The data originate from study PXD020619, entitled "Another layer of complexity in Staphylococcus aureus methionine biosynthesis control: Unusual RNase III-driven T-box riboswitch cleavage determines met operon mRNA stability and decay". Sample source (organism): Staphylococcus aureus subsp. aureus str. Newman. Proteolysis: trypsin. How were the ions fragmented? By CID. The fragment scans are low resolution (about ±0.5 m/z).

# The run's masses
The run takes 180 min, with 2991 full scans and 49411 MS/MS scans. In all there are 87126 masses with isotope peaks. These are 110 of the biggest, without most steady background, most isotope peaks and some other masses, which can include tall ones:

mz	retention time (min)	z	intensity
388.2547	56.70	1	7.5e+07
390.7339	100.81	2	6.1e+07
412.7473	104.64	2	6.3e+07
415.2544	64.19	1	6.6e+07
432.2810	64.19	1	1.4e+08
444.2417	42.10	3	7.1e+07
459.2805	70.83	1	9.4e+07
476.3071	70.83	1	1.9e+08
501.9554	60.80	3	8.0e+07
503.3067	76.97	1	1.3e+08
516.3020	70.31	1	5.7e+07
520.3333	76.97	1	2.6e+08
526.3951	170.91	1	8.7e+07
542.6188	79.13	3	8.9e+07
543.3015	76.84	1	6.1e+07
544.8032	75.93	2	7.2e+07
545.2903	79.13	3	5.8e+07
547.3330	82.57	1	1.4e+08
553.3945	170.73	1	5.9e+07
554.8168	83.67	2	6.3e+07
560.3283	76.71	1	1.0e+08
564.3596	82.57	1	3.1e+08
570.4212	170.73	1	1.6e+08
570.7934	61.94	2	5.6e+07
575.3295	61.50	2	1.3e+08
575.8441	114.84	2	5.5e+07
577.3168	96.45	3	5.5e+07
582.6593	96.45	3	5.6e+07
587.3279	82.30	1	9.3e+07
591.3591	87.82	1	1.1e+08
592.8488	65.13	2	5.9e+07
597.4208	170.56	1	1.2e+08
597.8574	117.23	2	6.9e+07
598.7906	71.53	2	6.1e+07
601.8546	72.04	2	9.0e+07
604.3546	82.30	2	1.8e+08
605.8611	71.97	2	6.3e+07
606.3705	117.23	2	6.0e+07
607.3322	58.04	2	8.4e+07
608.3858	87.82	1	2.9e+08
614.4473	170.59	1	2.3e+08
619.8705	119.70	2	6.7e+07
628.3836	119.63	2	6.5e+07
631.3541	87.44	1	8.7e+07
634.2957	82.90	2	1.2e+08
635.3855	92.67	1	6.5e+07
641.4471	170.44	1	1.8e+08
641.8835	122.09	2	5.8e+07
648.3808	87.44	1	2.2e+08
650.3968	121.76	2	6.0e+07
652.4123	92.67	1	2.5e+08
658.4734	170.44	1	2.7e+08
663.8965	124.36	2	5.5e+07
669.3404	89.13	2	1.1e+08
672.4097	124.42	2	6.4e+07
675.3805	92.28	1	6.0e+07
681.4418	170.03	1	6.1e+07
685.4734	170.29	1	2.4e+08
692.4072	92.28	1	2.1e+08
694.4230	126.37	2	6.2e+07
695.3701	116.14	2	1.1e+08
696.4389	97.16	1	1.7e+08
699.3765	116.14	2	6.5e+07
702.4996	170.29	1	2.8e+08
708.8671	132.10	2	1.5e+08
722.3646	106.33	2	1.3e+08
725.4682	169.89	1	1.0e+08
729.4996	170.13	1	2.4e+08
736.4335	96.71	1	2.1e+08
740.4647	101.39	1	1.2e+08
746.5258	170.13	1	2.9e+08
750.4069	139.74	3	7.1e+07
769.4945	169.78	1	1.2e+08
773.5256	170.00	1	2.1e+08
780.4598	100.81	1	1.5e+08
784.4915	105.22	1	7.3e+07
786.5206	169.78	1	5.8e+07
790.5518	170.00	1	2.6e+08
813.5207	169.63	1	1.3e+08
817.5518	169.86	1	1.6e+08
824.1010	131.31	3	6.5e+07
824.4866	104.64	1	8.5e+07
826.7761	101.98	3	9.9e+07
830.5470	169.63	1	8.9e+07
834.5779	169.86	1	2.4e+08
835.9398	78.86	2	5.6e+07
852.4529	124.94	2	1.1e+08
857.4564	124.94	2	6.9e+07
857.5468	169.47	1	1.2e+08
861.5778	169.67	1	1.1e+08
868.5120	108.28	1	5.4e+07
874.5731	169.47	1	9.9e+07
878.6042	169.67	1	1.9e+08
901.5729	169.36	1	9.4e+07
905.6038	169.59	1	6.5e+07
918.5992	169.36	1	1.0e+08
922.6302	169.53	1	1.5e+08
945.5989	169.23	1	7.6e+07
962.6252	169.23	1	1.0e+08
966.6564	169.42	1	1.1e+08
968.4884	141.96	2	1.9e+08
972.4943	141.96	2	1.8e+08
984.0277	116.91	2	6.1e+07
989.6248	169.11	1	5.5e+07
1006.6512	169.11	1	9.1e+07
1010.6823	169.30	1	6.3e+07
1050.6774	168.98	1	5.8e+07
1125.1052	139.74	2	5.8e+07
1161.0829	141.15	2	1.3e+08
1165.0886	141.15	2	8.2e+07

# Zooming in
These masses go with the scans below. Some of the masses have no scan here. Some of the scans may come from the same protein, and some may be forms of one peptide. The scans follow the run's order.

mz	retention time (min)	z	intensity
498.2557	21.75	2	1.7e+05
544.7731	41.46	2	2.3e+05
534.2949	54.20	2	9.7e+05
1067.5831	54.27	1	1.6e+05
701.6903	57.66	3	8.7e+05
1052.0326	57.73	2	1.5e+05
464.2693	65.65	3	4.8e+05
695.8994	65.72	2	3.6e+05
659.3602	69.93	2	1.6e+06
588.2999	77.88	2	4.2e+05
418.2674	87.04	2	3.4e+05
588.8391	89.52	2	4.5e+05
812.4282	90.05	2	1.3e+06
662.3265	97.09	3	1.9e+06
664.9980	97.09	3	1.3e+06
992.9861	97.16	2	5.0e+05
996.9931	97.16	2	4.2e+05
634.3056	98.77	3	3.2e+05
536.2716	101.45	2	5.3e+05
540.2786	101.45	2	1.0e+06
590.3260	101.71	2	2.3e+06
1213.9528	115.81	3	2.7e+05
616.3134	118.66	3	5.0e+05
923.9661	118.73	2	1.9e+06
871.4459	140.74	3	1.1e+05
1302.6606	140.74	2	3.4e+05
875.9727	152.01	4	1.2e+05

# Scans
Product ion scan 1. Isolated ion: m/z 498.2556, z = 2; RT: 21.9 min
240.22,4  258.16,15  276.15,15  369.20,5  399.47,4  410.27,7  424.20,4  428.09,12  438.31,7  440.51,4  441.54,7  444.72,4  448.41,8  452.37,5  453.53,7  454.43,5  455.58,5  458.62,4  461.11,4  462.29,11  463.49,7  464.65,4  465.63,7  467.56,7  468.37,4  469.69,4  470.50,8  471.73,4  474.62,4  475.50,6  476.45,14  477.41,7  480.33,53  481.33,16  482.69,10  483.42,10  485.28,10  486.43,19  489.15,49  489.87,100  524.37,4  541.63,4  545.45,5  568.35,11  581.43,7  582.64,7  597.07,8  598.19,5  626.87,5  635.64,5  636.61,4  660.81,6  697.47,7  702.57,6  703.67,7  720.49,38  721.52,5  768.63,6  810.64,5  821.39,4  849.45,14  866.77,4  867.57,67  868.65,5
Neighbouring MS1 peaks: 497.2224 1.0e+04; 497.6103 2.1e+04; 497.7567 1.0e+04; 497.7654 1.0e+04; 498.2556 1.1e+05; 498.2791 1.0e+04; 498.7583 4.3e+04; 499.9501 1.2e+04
Ion assignments: 276.15 y2; 568.35 y4; 697.47 y5; 867.57 y7; 428.09 b4; 720.49 b6; 849.45 b7; 258.16 y2-H2O; 410.27 b4-H2O; 489.15 precursor-H2O(2+); 721.52 b6+i; 868.65 y7+i
Peptide: KGLEYEEK
ID confidence: firm, 99%

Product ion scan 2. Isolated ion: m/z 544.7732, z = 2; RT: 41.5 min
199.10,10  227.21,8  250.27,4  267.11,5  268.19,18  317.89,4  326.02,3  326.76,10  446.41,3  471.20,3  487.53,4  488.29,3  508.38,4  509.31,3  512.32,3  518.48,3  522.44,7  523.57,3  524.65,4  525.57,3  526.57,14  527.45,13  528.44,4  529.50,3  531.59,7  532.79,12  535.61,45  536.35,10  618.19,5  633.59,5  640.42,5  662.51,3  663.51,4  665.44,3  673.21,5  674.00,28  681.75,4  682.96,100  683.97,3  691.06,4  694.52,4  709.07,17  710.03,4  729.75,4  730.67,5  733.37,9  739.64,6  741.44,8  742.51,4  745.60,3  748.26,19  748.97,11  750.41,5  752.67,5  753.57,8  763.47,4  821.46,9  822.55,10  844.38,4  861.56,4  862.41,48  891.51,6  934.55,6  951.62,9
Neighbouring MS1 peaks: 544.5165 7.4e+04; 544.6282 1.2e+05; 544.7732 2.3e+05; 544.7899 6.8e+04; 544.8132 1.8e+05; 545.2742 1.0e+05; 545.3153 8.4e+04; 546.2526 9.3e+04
Ion assignments: 618.19 y6; 733.37 y7; 862.41 y8; 227.21 b2; 471.20 b4; 934.55 b9; 844.38 y8-H2O; 199.10 a2; 535.61 precursor-H2O(2+)
Peptide: LIEDGTMSSK[+8.0142]
ID confidence: firm, 99%

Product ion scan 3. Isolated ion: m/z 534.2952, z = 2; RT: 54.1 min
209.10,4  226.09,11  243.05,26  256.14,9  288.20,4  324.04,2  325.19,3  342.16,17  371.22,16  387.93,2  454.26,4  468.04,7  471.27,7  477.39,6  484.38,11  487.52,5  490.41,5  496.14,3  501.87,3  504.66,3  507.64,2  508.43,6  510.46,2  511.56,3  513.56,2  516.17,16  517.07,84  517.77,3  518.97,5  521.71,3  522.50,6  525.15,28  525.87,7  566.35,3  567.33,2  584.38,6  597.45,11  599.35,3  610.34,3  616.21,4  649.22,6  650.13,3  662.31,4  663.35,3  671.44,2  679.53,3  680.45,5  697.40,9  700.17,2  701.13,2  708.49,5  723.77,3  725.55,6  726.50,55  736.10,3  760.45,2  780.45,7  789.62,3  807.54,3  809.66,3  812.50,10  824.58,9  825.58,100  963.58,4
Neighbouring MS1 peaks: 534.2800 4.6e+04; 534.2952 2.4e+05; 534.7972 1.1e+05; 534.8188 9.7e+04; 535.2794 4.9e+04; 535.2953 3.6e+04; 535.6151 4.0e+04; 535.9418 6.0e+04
Ion assignments: 256.14 y2; 371.22 y3; 484.38 y4; 597.45 y5; 726.50 y6; 825.58 y7; 342.16 b3; 471.27 b4; 584.38 b5; 697.40 b6; 812.50 b7; 708.49 y6-H2O; 807.54 y7-H2O; 226.09 b2-NH3; 325.19 b3-NH3; 454.26 b4-NH3; 566.35 b5-H2O; 679.53 b6-H2O; 680.45 b6-NH3; 243.05 b2 or y4(2+); 525.15 precursor-H2O(2+)
Peptide: NQVELLDTK[+8.0142]
ID confidence: firm, 99%

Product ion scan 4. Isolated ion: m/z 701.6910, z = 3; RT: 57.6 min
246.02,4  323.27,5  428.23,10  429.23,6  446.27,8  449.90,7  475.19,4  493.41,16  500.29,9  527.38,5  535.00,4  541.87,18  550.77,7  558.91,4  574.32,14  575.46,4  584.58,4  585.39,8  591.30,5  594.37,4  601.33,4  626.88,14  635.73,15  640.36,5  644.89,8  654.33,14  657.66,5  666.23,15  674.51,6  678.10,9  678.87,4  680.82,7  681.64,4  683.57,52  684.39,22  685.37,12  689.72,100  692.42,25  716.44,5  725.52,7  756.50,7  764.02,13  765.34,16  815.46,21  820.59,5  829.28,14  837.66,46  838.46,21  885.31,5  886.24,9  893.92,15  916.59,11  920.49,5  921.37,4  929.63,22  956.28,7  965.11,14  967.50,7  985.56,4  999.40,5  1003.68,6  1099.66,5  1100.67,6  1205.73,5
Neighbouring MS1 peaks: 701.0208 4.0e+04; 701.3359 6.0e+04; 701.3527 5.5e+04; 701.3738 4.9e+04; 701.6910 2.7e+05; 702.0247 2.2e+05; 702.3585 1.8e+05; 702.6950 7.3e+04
Ion assignments: 446.27 y4; 574.32 y5; 815.46 y7; 916.59 y8; 1003.68 y9; 1205.73 y11; 725.52 y13(2+); 654.33 b6; 999.40 b9; 500.29 b9(2+); 1100.67 b10; 550.77 b10(2+); 644.89 b12(2+); 765.34 b14(2+); 829.28 b15(2+); 893.92 b16(2+); 929.63 b17(2+); 965.11 b18(2+); 428.23 y4-H2O; 985.56 y9-H2O; 493.41 y9-H2O(2+); 541.87 b10-H2O(2+); 585.39 b11-H2O(2+); 692.42 b13-H2O(2+); 575.46 y5+i
Peptide: TRNPANPFTTSTLQQEAAR
ID confidence: firm, 99%

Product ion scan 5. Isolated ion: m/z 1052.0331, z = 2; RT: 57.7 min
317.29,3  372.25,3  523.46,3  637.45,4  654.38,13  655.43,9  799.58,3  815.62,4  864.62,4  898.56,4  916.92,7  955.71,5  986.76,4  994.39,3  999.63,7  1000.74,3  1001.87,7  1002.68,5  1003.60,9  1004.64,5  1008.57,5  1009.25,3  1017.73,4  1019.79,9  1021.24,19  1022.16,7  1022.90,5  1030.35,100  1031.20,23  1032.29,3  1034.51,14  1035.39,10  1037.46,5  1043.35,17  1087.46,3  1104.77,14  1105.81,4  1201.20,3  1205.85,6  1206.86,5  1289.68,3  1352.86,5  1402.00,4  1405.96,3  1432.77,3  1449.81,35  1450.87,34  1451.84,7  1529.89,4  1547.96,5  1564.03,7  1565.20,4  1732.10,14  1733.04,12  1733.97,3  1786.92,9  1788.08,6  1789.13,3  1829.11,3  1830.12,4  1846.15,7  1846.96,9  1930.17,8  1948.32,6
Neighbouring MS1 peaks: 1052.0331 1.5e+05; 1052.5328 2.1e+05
Same neutral mass as scan 4, at another charge and at about the same time. Recurring here: that scan's b6, b9, y7, y9 and y11.
Ion assignments: 317.29 y3; 815.62 y7; 1003.60 y9; 1104.77 y10; 1205.85 y11; 1352.86 y12; 1449.81 y13; 1564.03 y14; 1732.10 y16; 1846.15 y17; 1001.87 y18(2+); 372.25 b3; 654.38 b6; 999.63 b9; 1402.00 b13; 1529.89 b14; 1786.92 b16; 986.76 y9-NH3; 1432.77 y13-NH3; 1829.11 y17-NH3; 523.46 b5-NH3; 637.45 b6-NH3; 1830.12 a17; 1043.35 precursor-H2O(2+); 1000.74 b9+i; 1004.64 y9+i; 1105.81 y10+i; 1206.86 y11+i; 1450.87 y13+i; 1565.20 y14+i; 1733.04 y16+i; 1788.08 b16+i; 1846.96 y17+i
Peptide: TRNPANPFTTSTLQQEAAR
ID confidence: firm, 99%

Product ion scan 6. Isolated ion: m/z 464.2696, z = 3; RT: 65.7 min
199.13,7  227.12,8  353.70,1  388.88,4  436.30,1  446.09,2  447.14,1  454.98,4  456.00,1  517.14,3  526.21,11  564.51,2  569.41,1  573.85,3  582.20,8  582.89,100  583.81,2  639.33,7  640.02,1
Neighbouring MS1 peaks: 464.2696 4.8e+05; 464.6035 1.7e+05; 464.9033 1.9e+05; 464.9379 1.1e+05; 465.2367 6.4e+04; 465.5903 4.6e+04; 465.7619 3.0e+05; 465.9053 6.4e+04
Ion assignments: 526.21 y9(2+); 582.89 y10(2+); 388.88 y10(3+); 639.33 y11(2+); 227.12 b2; 517.14 y9-H2O(2+); 573.85 y10-H2O(2+); 199.13 a2
Peptide: LLIESEHLTVAR[+10.0083]
ID confidence: firm, 99%

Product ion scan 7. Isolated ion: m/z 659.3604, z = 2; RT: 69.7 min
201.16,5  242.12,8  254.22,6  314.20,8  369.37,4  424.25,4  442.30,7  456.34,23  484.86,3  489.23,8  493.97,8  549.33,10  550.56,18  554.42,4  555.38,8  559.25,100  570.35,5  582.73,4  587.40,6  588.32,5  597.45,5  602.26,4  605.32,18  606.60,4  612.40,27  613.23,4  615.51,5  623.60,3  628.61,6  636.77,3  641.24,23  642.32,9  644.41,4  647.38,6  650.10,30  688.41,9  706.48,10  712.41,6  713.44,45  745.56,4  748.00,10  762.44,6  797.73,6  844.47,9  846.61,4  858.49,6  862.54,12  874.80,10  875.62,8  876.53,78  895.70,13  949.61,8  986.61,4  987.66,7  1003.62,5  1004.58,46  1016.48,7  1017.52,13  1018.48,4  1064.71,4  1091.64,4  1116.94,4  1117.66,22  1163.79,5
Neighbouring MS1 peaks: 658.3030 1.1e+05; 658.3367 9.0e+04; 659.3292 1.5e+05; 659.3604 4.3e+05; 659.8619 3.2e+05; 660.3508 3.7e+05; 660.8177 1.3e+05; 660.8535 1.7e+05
Ion assignments: 254.22 y2; 369.37 y3; 456.34 y4; 555.38 y5; 612.40 y6; 713.44 y7; 876.53 y8; 1004.58 y9; 1117.66 y10; 559.25 y10(2+); 201.16 b2; 314.20 b3; 442.30 b4; 605.32 b5; 706.48 b6; 862.54 b8; 949.61 b9; 1064.71 b10; 1163.79 b11; 858.49 y8-H2O; 986.61 y9-H2O; 550.56 y10-H2O(2+); 424.25 b4-H2O; 587.40 b5-H2O; 688.41 b6-H2O; 745.56 b7-H2O; 844.47 b8-H2O; 613.23 y6+i
Peptide: SIIQYTGVSDVK[+8.0142]
ID confidence: firm, 99%

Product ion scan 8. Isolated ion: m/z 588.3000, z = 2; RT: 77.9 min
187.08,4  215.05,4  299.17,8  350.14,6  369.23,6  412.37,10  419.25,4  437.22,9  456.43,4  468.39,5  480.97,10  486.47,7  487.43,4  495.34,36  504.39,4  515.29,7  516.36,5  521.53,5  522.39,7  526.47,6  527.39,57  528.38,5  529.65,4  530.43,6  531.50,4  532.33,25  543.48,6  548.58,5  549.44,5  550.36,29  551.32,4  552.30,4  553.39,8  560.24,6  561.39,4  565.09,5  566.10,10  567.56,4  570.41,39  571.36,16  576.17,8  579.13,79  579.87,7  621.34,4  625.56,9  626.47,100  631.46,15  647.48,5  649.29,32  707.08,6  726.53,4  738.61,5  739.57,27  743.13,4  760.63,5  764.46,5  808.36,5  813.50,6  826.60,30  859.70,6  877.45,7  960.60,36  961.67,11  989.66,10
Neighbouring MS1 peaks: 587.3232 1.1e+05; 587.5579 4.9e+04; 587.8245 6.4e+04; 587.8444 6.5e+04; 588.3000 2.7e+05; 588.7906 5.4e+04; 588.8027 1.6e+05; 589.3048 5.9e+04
Ion assignments: 299.17 y2; 412.37 y3; 527.39 y4; 626.47 y5; 739.57 y6; 826.60 y7; 989.66 y8; 495.34 y8(2+); 187.08 b2; 350.14 b3; 437.22 b4; 550.36 b5; 649.29 b6; 764.46 b7; 877.45 b8; 419.25 b4-H2O; 532.33 b5-H2O; 631.46 b6-H2O; 522.39 a5; 579.13 precursor-H2O(2+); 528.38 y4+i; 551.32 b5+i
Peptide: GEYSLVDLNR[+10.0083]
ID confidence: firm, 99%

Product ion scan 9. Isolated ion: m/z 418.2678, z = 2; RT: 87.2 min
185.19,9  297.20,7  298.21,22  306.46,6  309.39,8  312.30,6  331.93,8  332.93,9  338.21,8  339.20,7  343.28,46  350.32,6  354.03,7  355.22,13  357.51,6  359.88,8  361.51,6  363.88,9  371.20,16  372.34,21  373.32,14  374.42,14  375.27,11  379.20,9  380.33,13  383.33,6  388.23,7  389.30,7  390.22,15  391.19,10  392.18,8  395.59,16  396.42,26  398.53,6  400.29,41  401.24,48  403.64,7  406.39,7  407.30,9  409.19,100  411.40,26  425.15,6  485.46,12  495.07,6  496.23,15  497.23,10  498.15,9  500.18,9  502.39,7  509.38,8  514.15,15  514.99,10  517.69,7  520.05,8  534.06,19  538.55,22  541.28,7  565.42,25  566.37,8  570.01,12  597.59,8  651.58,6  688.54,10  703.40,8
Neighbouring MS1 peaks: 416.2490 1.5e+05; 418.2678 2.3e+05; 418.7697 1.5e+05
Ion assignments: 401.24 y3; 185.19 b2; 298.21 b3; 383.33 y3-H2O; 409.19 precursor-H2O(2+)
Peptide: IALHFVK[+8.0142]
ID confidence: good, 90%

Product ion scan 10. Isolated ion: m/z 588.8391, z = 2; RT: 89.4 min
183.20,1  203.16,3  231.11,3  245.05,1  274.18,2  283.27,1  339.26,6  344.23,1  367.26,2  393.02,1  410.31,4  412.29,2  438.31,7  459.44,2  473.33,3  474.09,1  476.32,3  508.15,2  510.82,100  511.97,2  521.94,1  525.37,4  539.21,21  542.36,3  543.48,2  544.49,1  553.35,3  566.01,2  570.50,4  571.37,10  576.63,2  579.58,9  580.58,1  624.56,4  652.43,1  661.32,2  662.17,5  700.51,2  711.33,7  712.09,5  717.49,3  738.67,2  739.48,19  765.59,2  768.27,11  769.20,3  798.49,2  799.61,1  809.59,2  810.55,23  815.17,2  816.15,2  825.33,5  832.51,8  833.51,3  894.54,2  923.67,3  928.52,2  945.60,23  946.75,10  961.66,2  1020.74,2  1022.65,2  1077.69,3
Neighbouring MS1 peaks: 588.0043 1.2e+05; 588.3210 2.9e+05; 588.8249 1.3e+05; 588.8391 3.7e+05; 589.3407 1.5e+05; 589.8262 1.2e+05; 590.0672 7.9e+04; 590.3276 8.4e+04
Ion assignments: 283.27 y3; 412.29 y4; 525.37 y5; 739.48 y7; 810.55 y8; 1020.74 y10; 510.82 y10(2+); 1077.69 y11; 539.21 y11(2+); 367.26 b4; 438.31 b5; 553.35 b6; 765.59 b8; 1022.65 b11; 339.26 a4; 410.31 a5; 579.58 precursor-H2O(2+)
Peptide: VGPLADVLEGAK[+8.0142]
ID confidence: firm, 99%

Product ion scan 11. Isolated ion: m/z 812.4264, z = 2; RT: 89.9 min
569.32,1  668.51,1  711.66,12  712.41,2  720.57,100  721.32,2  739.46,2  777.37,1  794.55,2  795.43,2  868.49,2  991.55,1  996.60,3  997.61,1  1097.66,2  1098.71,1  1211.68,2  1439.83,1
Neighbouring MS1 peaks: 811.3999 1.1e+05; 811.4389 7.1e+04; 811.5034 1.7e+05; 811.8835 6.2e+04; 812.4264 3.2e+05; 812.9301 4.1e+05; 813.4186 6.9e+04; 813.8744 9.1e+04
Ion assignments: 569.32 y5; 996.60 y10; 1097.66 y11; 1211.68 y12; 720.57 y14(2+); 711.66 y14-H2O(2+); 997.61 y10+i; 1098.71 y11+i
Peptide: ALPMNTGAEAVETALK[+8.0142]
ID confidence: firm, 99%

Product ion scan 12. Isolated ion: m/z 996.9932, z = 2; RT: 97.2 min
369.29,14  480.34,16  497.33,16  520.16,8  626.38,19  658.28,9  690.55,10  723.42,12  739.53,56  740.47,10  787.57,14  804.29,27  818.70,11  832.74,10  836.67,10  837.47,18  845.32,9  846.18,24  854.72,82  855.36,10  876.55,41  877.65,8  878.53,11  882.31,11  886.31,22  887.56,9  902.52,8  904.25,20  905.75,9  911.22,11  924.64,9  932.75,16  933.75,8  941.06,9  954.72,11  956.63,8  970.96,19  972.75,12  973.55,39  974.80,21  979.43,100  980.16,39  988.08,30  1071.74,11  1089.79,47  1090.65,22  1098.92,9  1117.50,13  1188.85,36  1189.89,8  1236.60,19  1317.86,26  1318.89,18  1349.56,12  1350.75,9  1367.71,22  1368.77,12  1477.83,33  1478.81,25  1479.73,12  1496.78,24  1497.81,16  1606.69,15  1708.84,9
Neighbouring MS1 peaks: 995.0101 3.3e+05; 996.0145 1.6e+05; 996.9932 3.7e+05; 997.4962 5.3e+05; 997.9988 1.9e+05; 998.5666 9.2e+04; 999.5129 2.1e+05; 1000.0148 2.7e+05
Ion assignments: 497.33 y4; 626.38 y5; 739.53 y6; 876.55 y7; 1089.79 y9; 1188.85 y10; 1317.86 y11; 1477.83 y12; 854.72 y14(2+); 904.25 y15(2+); 932.75 y16(2+); 1117.50 b10; 1367.71 b12; 1496.78 b13; 480.34 y4-NH3; 973.55 y8-NH3; 658.28 b6-H2O; 1236.60 b11-H2O; 1708.84 b15-NH3; 369.29 y3 or b4-H2O; 988.08 precursor-H2O(2+); 740.47 y6+i; 877.65 y7+i; 1090.65 y9+i; 1189.89 y10+i; 1318.89 y11+i; 1368.77 b12+i; 1478.81 y12+i; 1497.81 b13+i
Peptide: EGVTEC[+57.0215]EVVNHIEQTIK[+8.0142]
ID confidence: firm, 99%

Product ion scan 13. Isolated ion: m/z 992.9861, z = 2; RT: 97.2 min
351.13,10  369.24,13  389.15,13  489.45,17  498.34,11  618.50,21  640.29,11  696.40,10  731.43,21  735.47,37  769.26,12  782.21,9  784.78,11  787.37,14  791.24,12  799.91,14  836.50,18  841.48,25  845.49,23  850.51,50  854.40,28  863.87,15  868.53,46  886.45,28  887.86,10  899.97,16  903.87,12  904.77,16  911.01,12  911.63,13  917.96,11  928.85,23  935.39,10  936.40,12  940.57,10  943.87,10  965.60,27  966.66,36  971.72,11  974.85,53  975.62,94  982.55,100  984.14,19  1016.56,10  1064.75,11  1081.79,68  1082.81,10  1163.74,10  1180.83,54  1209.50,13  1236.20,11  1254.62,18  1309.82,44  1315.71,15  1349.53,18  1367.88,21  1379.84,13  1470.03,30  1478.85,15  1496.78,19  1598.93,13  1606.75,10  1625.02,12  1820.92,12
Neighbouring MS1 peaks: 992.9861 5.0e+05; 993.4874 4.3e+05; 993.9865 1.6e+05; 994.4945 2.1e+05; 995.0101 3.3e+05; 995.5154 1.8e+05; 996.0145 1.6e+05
Against scan 12, this peptide measures about 8.01 Da lighter. Recurring here: scan 12's b12 and b13. Shifted by that mass: scan 12's y4 to 489.45, y5 to 618.50, y6 to 731.43, y7 to 868.53, y9 to 1081.79.
Ion assignments: 489.45 y4; 618.50 y5; 731.43 y6; 868.53 y7; 982.55 y8; 1081.79 y9; 1180.83 y10; 1309.82 y11; 1470.03 y12; 735.47 y12(2+); 1598.93 y13; 799.91 y13(2+); 850.51 y14(2+); 899.97 y15(2+); 928.85 y16(2+); 1254.62 b11; 1367.88 b12; 1496.78 b13; 1625.02 b14; 965.60 y8-NH3; 1064.75 y9-NH3; 1163.74 y10-NH3; 369.24 b4-H2O; 498.34 b5-H2O; 787.37 b7-H2O; 886.45 b8-H2O; 1478.85 b13-H2O; 1606.75 b14-H2O; 1820.92 b16-H2O; 984.14 precursor-H2O(2+); 1082.81 y9+i
Peptide: EGVTEC[+57.0215]EVVNHIEQTIK
ID confidence: firm, 99%

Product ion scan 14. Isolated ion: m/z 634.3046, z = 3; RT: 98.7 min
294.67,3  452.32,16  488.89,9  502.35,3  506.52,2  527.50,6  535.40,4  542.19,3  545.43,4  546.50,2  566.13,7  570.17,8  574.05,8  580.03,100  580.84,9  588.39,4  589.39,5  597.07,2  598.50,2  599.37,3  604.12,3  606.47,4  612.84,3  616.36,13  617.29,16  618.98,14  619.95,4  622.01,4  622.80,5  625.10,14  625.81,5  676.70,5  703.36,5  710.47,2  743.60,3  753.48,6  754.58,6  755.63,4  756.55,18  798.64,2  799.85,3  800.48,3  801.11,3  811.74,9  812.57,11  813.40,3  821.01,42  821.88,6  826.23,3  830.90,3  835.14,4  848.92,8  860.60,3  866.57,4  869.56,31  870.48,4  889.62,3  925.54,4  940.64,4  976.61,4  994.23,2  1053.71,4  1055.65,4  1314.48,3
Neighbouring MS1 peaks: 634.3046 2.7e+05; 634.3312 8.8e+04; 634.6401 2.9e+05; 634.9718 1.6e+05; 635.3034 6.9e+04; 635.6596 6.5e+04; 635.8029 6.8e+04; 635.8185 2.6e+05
Ion assignments: 452.32 y4; 588.39 y5; 703.36 y6; 889.62 y7; 976.61 y8; 488.89 y8(2+); 545.43 y9(2+); 618.98 y10(2+); 756.55 y12(2+); 821.01 y13(2+); 869.56 y14(2+); 580.03 y14(3+); 925.54 b7; 574.05 y14-H2O(3+)
Peptide: YPEC[+57.0215]DFISWDK[+8.0142]PIGR[+10.0083]
ID confidence: firm, 99%

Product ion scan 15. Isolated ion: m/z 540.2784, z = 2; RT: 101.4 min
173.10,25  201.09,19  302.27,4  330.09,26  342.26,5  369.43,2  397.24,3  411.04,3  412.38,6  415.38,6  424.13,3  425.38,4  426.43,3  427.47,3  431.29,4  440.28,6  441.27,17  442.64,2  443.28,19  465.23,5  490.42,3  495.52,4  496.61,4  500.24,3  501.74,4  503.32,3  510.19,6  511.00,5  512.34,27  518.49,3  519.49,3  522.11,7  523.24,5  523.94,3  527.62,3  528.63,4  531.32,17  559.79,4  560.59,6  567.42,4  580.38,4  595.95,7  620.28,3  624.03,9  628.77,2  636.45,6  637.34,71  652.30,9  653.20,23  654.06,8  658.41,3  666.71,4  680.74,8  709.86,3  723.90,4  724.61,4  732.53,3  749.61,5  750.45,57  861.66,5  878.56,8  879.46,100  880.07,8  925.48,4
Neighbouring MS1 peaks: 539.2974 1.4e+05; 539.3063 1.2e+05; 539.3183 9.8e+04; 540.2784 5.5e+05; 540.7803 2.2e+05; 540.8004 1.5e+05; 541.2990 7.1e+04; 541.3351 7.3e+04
Ion assignments: 465.23 y3; 580.38 y4; 637.34 y5; 750.45 y6; 879.46 y7; 440.28 y7(2+); 201.09 b2; 330.09 b3; 443.28 b4; 500.24 b5; 925.48 b8; 620.28 y5-NH3; 173.10 a2; 531.32 precursor-H2O(2+)
Peptide: SLELGDYFK[+8.0142]
ID confidence: firm, 99%

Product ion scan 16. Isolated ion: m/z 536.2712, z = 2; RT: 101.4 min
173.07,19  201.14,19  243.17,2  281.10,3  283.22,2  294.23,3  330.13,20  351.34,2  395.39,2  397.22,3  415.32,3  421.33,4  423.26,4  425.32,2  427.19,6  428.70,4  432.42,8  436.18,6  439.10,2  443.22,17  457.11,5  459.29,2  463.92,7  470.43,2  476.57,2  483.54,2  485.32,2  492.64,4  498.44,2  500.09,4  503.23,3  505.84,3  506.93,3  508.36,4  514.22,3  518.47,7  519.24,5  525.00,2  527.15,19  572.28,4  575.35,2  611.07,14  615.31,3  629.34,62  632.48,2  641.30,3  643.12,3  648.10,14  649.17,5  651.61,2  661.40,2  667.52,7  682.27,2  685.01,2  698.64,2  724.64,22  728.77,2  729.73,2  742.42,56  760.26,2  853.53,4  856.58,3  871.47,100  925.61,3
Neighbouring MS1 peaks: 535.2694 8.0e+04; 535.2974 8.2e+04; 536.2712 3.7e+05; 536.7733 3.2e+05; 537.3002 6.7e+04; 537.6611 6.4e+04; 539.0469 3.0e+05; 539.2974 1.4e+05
Relative to scan 15, this peptide measures about 8.01 Da lighter. Recurring here: that scan's b2, b3 and b4. Moved by the same mass, divided by the ion's charge: scan 15's y4 to 572.28, y5 to 629.34, y6 to 742.42, y7 to 871.47, y7(2+) to 436.18.
Ion assignments: 294.23 y2; 572.28 y4; 629.34 y5; 742.42 y6; 871.47 y7; 436.18 y7(2+); 201.14 b2; 330.13 b3; 443.22 b4; 615.31 b6; 425.32 b4-H2O; 173.07 a2; 527.15 precursor-H2O(2+)
Peptide: SLELGDYFK
ID confidence: firm, 99%

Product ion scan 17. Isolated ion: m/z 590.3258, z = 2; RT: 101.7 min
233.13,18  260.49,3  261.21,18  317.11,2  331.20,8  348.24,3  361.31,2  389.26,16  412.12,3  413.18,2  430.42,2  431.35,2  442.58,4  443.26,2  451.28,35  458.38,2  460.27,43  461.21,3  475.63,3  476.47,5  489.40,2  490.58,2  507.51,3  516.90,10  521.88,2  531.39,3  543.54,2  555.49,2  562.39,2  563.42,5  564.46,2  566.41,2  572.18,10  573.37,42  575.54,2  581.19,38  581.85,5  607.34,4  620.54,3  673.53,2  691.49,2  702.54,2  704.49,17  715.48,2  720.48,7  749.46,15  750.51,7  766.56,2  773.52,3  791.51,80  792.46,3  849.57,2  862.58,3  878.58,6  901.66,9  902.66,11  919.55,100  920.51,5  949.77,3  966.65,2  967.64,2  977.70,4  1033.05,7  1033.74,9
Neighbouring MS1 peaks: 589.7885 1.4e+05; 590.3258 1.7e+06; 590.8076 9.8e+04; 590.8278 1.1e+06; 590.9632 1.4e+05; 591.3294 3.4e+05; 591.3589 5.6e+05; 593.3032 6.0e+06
Ion assignments: 331.20 y3; 460.27 y4; 573.37 y5; 704.49 y6; 791.51 y7; 919.55 y8; 516.90 y9(2+); 261.21 b2; 389.26 b3; 607.34 b5; 720.48 b6; 849.57 b7; 920.51 b8; 1033.74 b9; 443.26 y4-NH3; 773.52 y7-H2O; 451.28 y8-H2O(2+); 458.38 b4-H2O; 702.54 b6-H2O; 233.13 a2; 361.31 a3; 581.19 precursor-H2O(2+); 461.21 y4+i; 792.46 y7+i
Peptide: FLQSMIEALK
ID confidence: firm, 99%

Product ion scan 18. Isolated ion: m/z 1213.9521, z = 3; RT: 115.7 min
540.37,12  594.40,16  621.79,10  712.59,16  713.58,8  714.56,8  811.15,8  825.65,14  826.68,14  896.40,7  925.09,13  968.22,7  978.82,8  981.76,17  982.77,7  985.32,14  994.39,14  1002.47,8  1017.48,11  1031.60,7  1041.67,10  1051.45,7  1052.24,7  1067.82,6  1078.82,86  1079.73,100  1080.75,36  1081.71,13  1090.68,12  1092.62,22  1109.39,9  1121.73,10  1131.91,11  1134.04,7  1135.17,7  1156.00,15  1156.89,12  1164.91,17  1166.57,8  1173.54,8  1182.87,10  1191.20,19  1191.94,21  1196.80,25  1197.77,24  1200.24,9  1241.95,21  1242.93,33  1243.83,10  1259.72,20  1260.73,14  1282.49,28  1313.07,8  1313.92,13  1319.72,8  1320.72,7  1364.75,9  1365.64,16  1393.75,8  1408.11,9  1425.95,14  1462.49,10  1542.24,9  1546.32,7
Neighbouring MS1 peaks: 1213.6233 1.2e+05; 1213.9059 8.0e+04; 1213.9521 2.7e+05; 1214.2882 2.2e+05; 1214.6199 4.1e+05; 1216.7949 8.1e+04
Ion assignments: 712.59 y6; 825.65 y7; 981.76 y9; 1078.82 y10; 1241.95 y11; 1313.07 y12; 1425.95 y13; 1319.72 y25(2+); 1092.62 y31(3+); 1002.47 b9; 1259.72 b12; 994.39 b19(2+); 1164.91 b22(2+); 1200.24 b23(2+); 1031.60 a10; 1191.20 y22(2+) or b23-H2O(2+); 713.58 y6+i; 982.77 y9+i; 1260.73 b12+i
Peptide: MFSPSPAHFGAEPN[+0.9840]SNTNVIDLAYPGVLPVVNKR
ID confidence: speculative, 25%
Close rivals: MFSPSPAHFGAEPNSNTN[+0.9840]VIDLAYPGVLPVVNKR (speculative, 20%); MFSPSPAHFGAEPNSN[+0.9840]TNVIDLAYPGVLPVVNKR (speculative, 15%); MFSPSPAHFGAEPNSNTNVIDLAYPGVLPVVN[+0.9840]KR (speculative, 10%)
The site of the modification is ambiguous.

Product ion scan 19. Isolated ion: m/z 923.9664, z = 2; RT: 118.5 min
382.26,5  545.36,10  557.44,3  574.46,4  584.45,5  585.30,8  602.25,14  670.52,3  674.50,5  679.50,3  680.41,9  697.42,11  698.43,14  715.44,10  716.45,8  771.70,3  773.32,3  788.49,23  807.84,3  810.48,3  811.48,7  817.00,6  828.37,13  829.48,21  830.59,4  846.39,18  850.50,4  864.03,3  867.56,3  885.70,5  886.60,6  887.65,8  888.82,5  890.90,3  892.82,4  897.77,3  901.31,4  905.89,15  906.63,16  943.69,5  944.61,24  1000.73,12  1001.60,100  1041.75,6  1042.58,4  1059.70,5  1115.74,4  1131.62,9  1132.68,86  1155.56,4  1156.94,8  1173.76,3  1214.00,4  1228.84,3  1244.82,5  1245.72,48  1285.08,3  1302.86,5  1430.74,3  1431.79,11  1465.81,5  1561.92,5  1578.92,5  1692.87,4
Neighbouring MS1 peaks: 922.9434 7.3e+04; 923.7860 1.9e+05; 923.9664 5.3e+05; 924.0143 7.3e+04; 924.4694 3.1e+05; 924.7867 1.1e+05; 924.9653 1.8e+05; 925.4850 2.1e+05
Ion assignments: 382.26 y3; 545.36 y4; 674.50 y5; 788.49 y6; 887.65 y7; 944.61 y8; 1001.60 y9; 1132.68 y10; 1245.72 y11; 1431.79 y12; 817.00 y14(2+); 867.56 y15(2+); 602.25 b5; 715.44 b6; 846.39 b7; 1059.70 b10; 1173.76 b11; 1465.81 b13; 1578.92 b14; 1692.87 b15; 584.45 b5-H2O; 585.30 b5-NH3; 697.42 b6-H2O; 698.43 b6-NH3; 828.37 b7-H2O; 829.48 b7-NH3; 886.60 b8-NH3; 1155.56 b11-H2O; 1561.92 b14-NH3; 574.46 a5; 830.59 b7-NH3+i; 888.82 y7+i
Peptide: LTSNWLMGGVNEYLNK[+8.0142]
ID confidence: firm, 99%

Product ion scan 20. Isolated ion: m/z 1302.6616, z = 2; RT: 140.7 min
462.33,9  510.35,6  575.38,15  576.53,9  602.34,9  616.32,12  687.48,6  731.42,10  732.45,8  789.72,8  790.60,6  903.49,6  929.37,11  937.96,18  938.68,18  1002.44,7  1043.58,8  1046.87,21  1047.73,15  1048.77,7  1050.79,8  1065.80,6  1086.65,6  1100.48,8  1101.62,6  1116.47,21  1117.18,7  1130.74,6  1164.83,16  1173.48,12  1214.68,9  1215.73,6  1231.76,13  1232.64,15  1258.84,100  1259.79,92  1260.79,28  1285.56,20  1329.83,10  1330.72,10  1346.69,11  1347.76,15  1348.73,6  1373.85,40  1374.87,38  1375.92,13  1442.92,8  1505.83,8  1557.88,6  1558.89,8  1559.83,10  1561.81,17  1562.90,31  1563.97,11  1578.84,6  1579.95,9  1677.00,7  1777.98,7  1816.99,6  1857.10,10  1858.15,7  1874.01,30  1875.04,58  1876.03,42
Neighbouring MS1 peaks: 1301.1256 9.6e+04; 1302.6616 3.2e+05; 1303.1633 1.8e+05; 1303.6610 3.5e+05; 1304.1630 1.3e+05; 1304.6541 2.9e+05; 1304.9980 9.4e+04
Ion assignments: 462.33 y4; 575.38 y5; 789.72 y7; 1046.87 y10; 1258.84 y12; 1373.85 y13; 687.48 y13(2+); 1561.81 y15; 1874.01 y18; 1116.47 y21(2+); 602.34 b5; 731.42 b6; 1043.58 b9; 1231.76 b11; 1346.69 b12; 1558.89 b14; 1857.10 y18-NH3; 1050.79 y20-H2O(2+); 1214.68 b11-NH3; 1047.73 y10+i; 1215.73 b11-NH3+i; 1259.79 y12+i; 1374.87 y13+i; 1559.83 b14+i; 1858.15 y18-NH3+i
Peptide: FLILDEPTNGMDPDGSIDVLTTIK
ID confidence: firm, 99%

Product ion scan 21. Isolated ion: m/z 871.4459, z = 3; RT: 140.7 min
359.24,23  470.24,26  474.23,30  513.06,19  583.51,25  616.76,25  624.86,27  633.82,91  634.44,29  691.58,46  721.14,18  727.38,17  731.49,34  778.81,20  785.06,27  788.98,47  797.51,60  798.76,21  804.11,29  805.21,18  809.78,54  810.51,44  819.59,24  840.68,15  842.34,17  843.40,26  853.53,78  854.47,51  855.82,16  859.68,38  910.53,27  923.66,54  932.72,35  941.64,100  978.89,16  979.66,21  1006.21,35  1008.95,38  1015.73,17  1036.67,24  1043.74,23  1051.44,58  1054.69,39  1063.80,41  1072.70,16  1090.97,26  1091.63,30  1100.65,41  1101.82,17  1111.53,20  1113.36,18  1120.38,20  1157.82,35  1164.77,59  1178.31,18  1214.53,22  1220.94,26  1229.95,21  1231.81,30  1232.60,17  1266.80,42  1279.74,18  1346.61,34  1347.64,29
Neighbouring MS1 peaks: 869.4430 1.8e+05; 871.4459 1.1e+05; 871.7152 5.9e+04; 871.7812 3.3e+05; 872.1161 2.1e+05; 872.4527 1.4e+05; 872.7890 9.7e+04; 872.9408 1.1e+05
Relative to scan 20, the neutral mass is about 8.01 Da heavier. Recurring here: that scan's b6, b9, b11 and b12. Shifted by that mass: scan 20's y4 to 470.24, y5 to 583.51, y7 to 797.51, y10 to 1054.69, y12 to 1266.80.
Ion assignments: 470.24 y4; 583.51 y5; 797.51 y7; 910.53 y8; 1054.69 y10; 1266.80 y12; 633.82 y12(2+); 691.58 y13(2+); 941.64 y18(2+); 1006.21 y19(2+); 1063.80 y20(2+); 1120.38 y21(2+); 731.49 b6; 1043.74 b9; 1100.65 b10; 1231.81 b11; 1346.61 b12; 1015.73 b19(2+); 1229.95 b23(2+); 979.66 y9-H2O; 1036.67 y10-H2O; 810.51 b7-H2O; 1101.82 b10+i; 1347.64 b12+i
Peptide: FLILDEPTNGMDPDGSIDVLTTIK[+8.0142]
ID confidence: firm, 99%

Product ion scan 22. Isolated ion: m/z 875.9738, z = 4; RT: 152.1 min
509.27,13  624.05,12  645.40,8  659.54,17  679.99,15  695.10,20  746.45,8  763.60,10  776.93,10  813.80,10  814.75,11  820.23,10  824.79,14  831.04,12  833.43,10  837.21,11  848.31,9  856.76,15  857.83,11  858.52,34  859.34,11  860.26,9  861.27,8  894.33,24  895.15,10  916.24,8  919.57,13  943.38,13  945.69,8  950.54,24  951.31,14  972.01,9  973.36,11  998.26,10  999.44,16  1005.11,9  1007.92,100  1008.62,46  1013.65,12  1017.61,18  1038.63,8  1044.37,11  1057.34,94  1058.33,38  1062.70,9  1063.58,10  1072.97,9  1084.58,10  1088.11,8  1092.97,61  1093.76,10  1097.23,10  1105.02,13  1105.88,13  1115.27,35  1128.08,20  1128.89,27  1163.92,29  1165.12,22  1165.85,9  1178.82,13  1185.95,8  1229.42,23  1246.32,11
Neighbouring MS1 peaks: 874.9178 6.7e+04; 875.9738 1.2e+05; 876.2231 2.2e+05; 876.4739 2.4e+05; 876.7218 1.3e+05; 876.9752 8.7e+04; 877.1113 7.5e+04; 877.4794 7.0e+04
Ion assignments: 1017.61 y9; 950.54 y17(2+); 1007.92 y18(2+); 1057.34 y19(2+); 1092.97 y20(2+); 1128.08 y21(2+); 1163.92 y22(2+); 1229.42 y23(2+); 746.45 b8; 945.69 b10; 1044.37 b11; 1178.82 b24(2+)
Peptide: GMQSSALAQAVMAAAVNIDNLSVIKPVIMPVAYK
ID confidence: good, 90%

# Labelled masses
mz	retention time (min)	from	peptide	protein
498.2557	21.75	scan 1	KGLEYEEK	gatB
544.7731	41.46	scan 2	LIEDGTMSSK[+8.0142]	gatB
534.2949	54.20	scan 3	NQVELLDTK[+8.0142]	gatB
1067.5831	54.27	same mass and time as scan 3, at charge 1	NQVELLDTK[+8.0142]	gatB
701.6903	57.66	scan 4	TRNPANPFTTSTLQQEAAR	topA
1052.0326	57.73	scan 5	TRNPANPFTTSTLQQEAAR	topA
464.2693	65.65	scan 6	LLIESEHLTVAR[+10.0083]	SAV1708
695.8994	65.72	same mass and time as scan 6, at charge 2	LLIESEHLTVAR[+10.0083]	SAV1708
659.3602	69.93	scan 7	SIIQYTGVSDVK[+8.0142]	gatB
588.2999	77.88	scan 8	GEYSLVDLNR[+10.0083]	gatB
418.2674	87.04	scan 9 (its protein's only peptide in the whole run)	IALHFVK[+8.0142]	2-oxoglutarate/malate translocator (A0A0H3KFF5) (rests on one peptide)
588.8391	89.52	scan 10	VGPLADVLEGAK[+8.0142]	panC
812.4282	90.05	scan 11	ALPMNTGAEAVETALK[+8.0142]	rocD2
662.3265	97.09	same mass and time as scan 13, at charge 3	EGVTEC[+57.0215]EVVNHIEQTIK	a variant or close relative of SAV1708
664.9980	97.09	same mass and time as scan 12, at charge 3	EGVTEC[+57.0215]EVVNHIEQTIK[+8.0142]	a variant or close relative of SAV1708
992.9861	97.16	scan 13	EGVTEC[+57.0215]EVVNHIEQTIK	a variant or close relative of SAV1708
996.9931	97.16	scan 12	EGVTEC[+57.0215]EVVNHIEQTIK[+8.0142]	a variant or close relative of SAV1708
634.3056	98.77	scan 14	YPEC[+57.0215]DFISWDK[+8.0142]PIGR[+10.0083]	topA
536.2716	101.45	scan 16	SLELGDYFK	rocD2
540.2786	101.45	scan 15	SLELGDYFK[+8.0142]	rocD2
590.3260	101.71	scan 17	FLQSMIEALK	nitric oxide dioxygenase (A0A0H3K6G1)
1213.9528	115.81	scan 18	MFSPSPAHFGAEPN[+0.9840]SNTNVIDLAYPGVLPVVNKR (only a guess)	gatB, if the peptide is right
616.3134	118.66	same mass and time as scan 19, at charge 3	LTSNWLMGGVNEYLNK[+8.0142]	gatB
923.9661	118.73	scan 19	LTSNWLMGGVNEYLNK[+8.0142]	gatB
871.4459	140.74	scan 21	FLILDEPTNGMDPDGSIDVLTTIK[+8.0142]	ABC transporter ATP-binding protein (A0A0H3K9G3)
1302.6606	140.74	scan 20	FLILDEPTNGMDPDGSIDVLTTIK	ABC transporter ATP-binding protein (A0A0H3K9G3)
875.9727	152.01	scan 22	GMQSSALAQAVMAAAVNIDNLSVIKPVIMPVAYK	nitric oxide dioxygenase (A0A0H3K6G1)

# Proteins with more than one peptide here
- Scans 1, 2, 3, 7, 8 and 19: 6 peptides of Aspartyl/glutamyl-tRNA(Asn/Gln) amidotransferase subunit B (gatB, A6QIC7). These scans cover residues 134-143, 172-183, 222-229, 339-363 and 375-384 of its 475 residues. Scan 18 may belong here too.
- Scans 4, 5 and 14: 2 peptides of DNA topoisomerase 1 (topA, Q06AK7). These scans cover residues 247-265 and 642-656 of its 689 residues.
- Scans 6, 12 and 13: 2 peptides of Uncharacterized peptidase SAV1708 (SAV1708, Q99TF5) or of its close relatives.
- Scans 11, 15 and 16: 2 peptides of Ornithine aminotransferase 2 (rocD2, P60297). These scans cover residues 100-115 and 312-320 of its 396 residues.
- Scans 17 and 22: 2 peptides of nitric oxide dioxygenase (NWMN_0175, A0A0H3K6G1). These scans cover residues 51-84 and 350-359 of its 381 residues.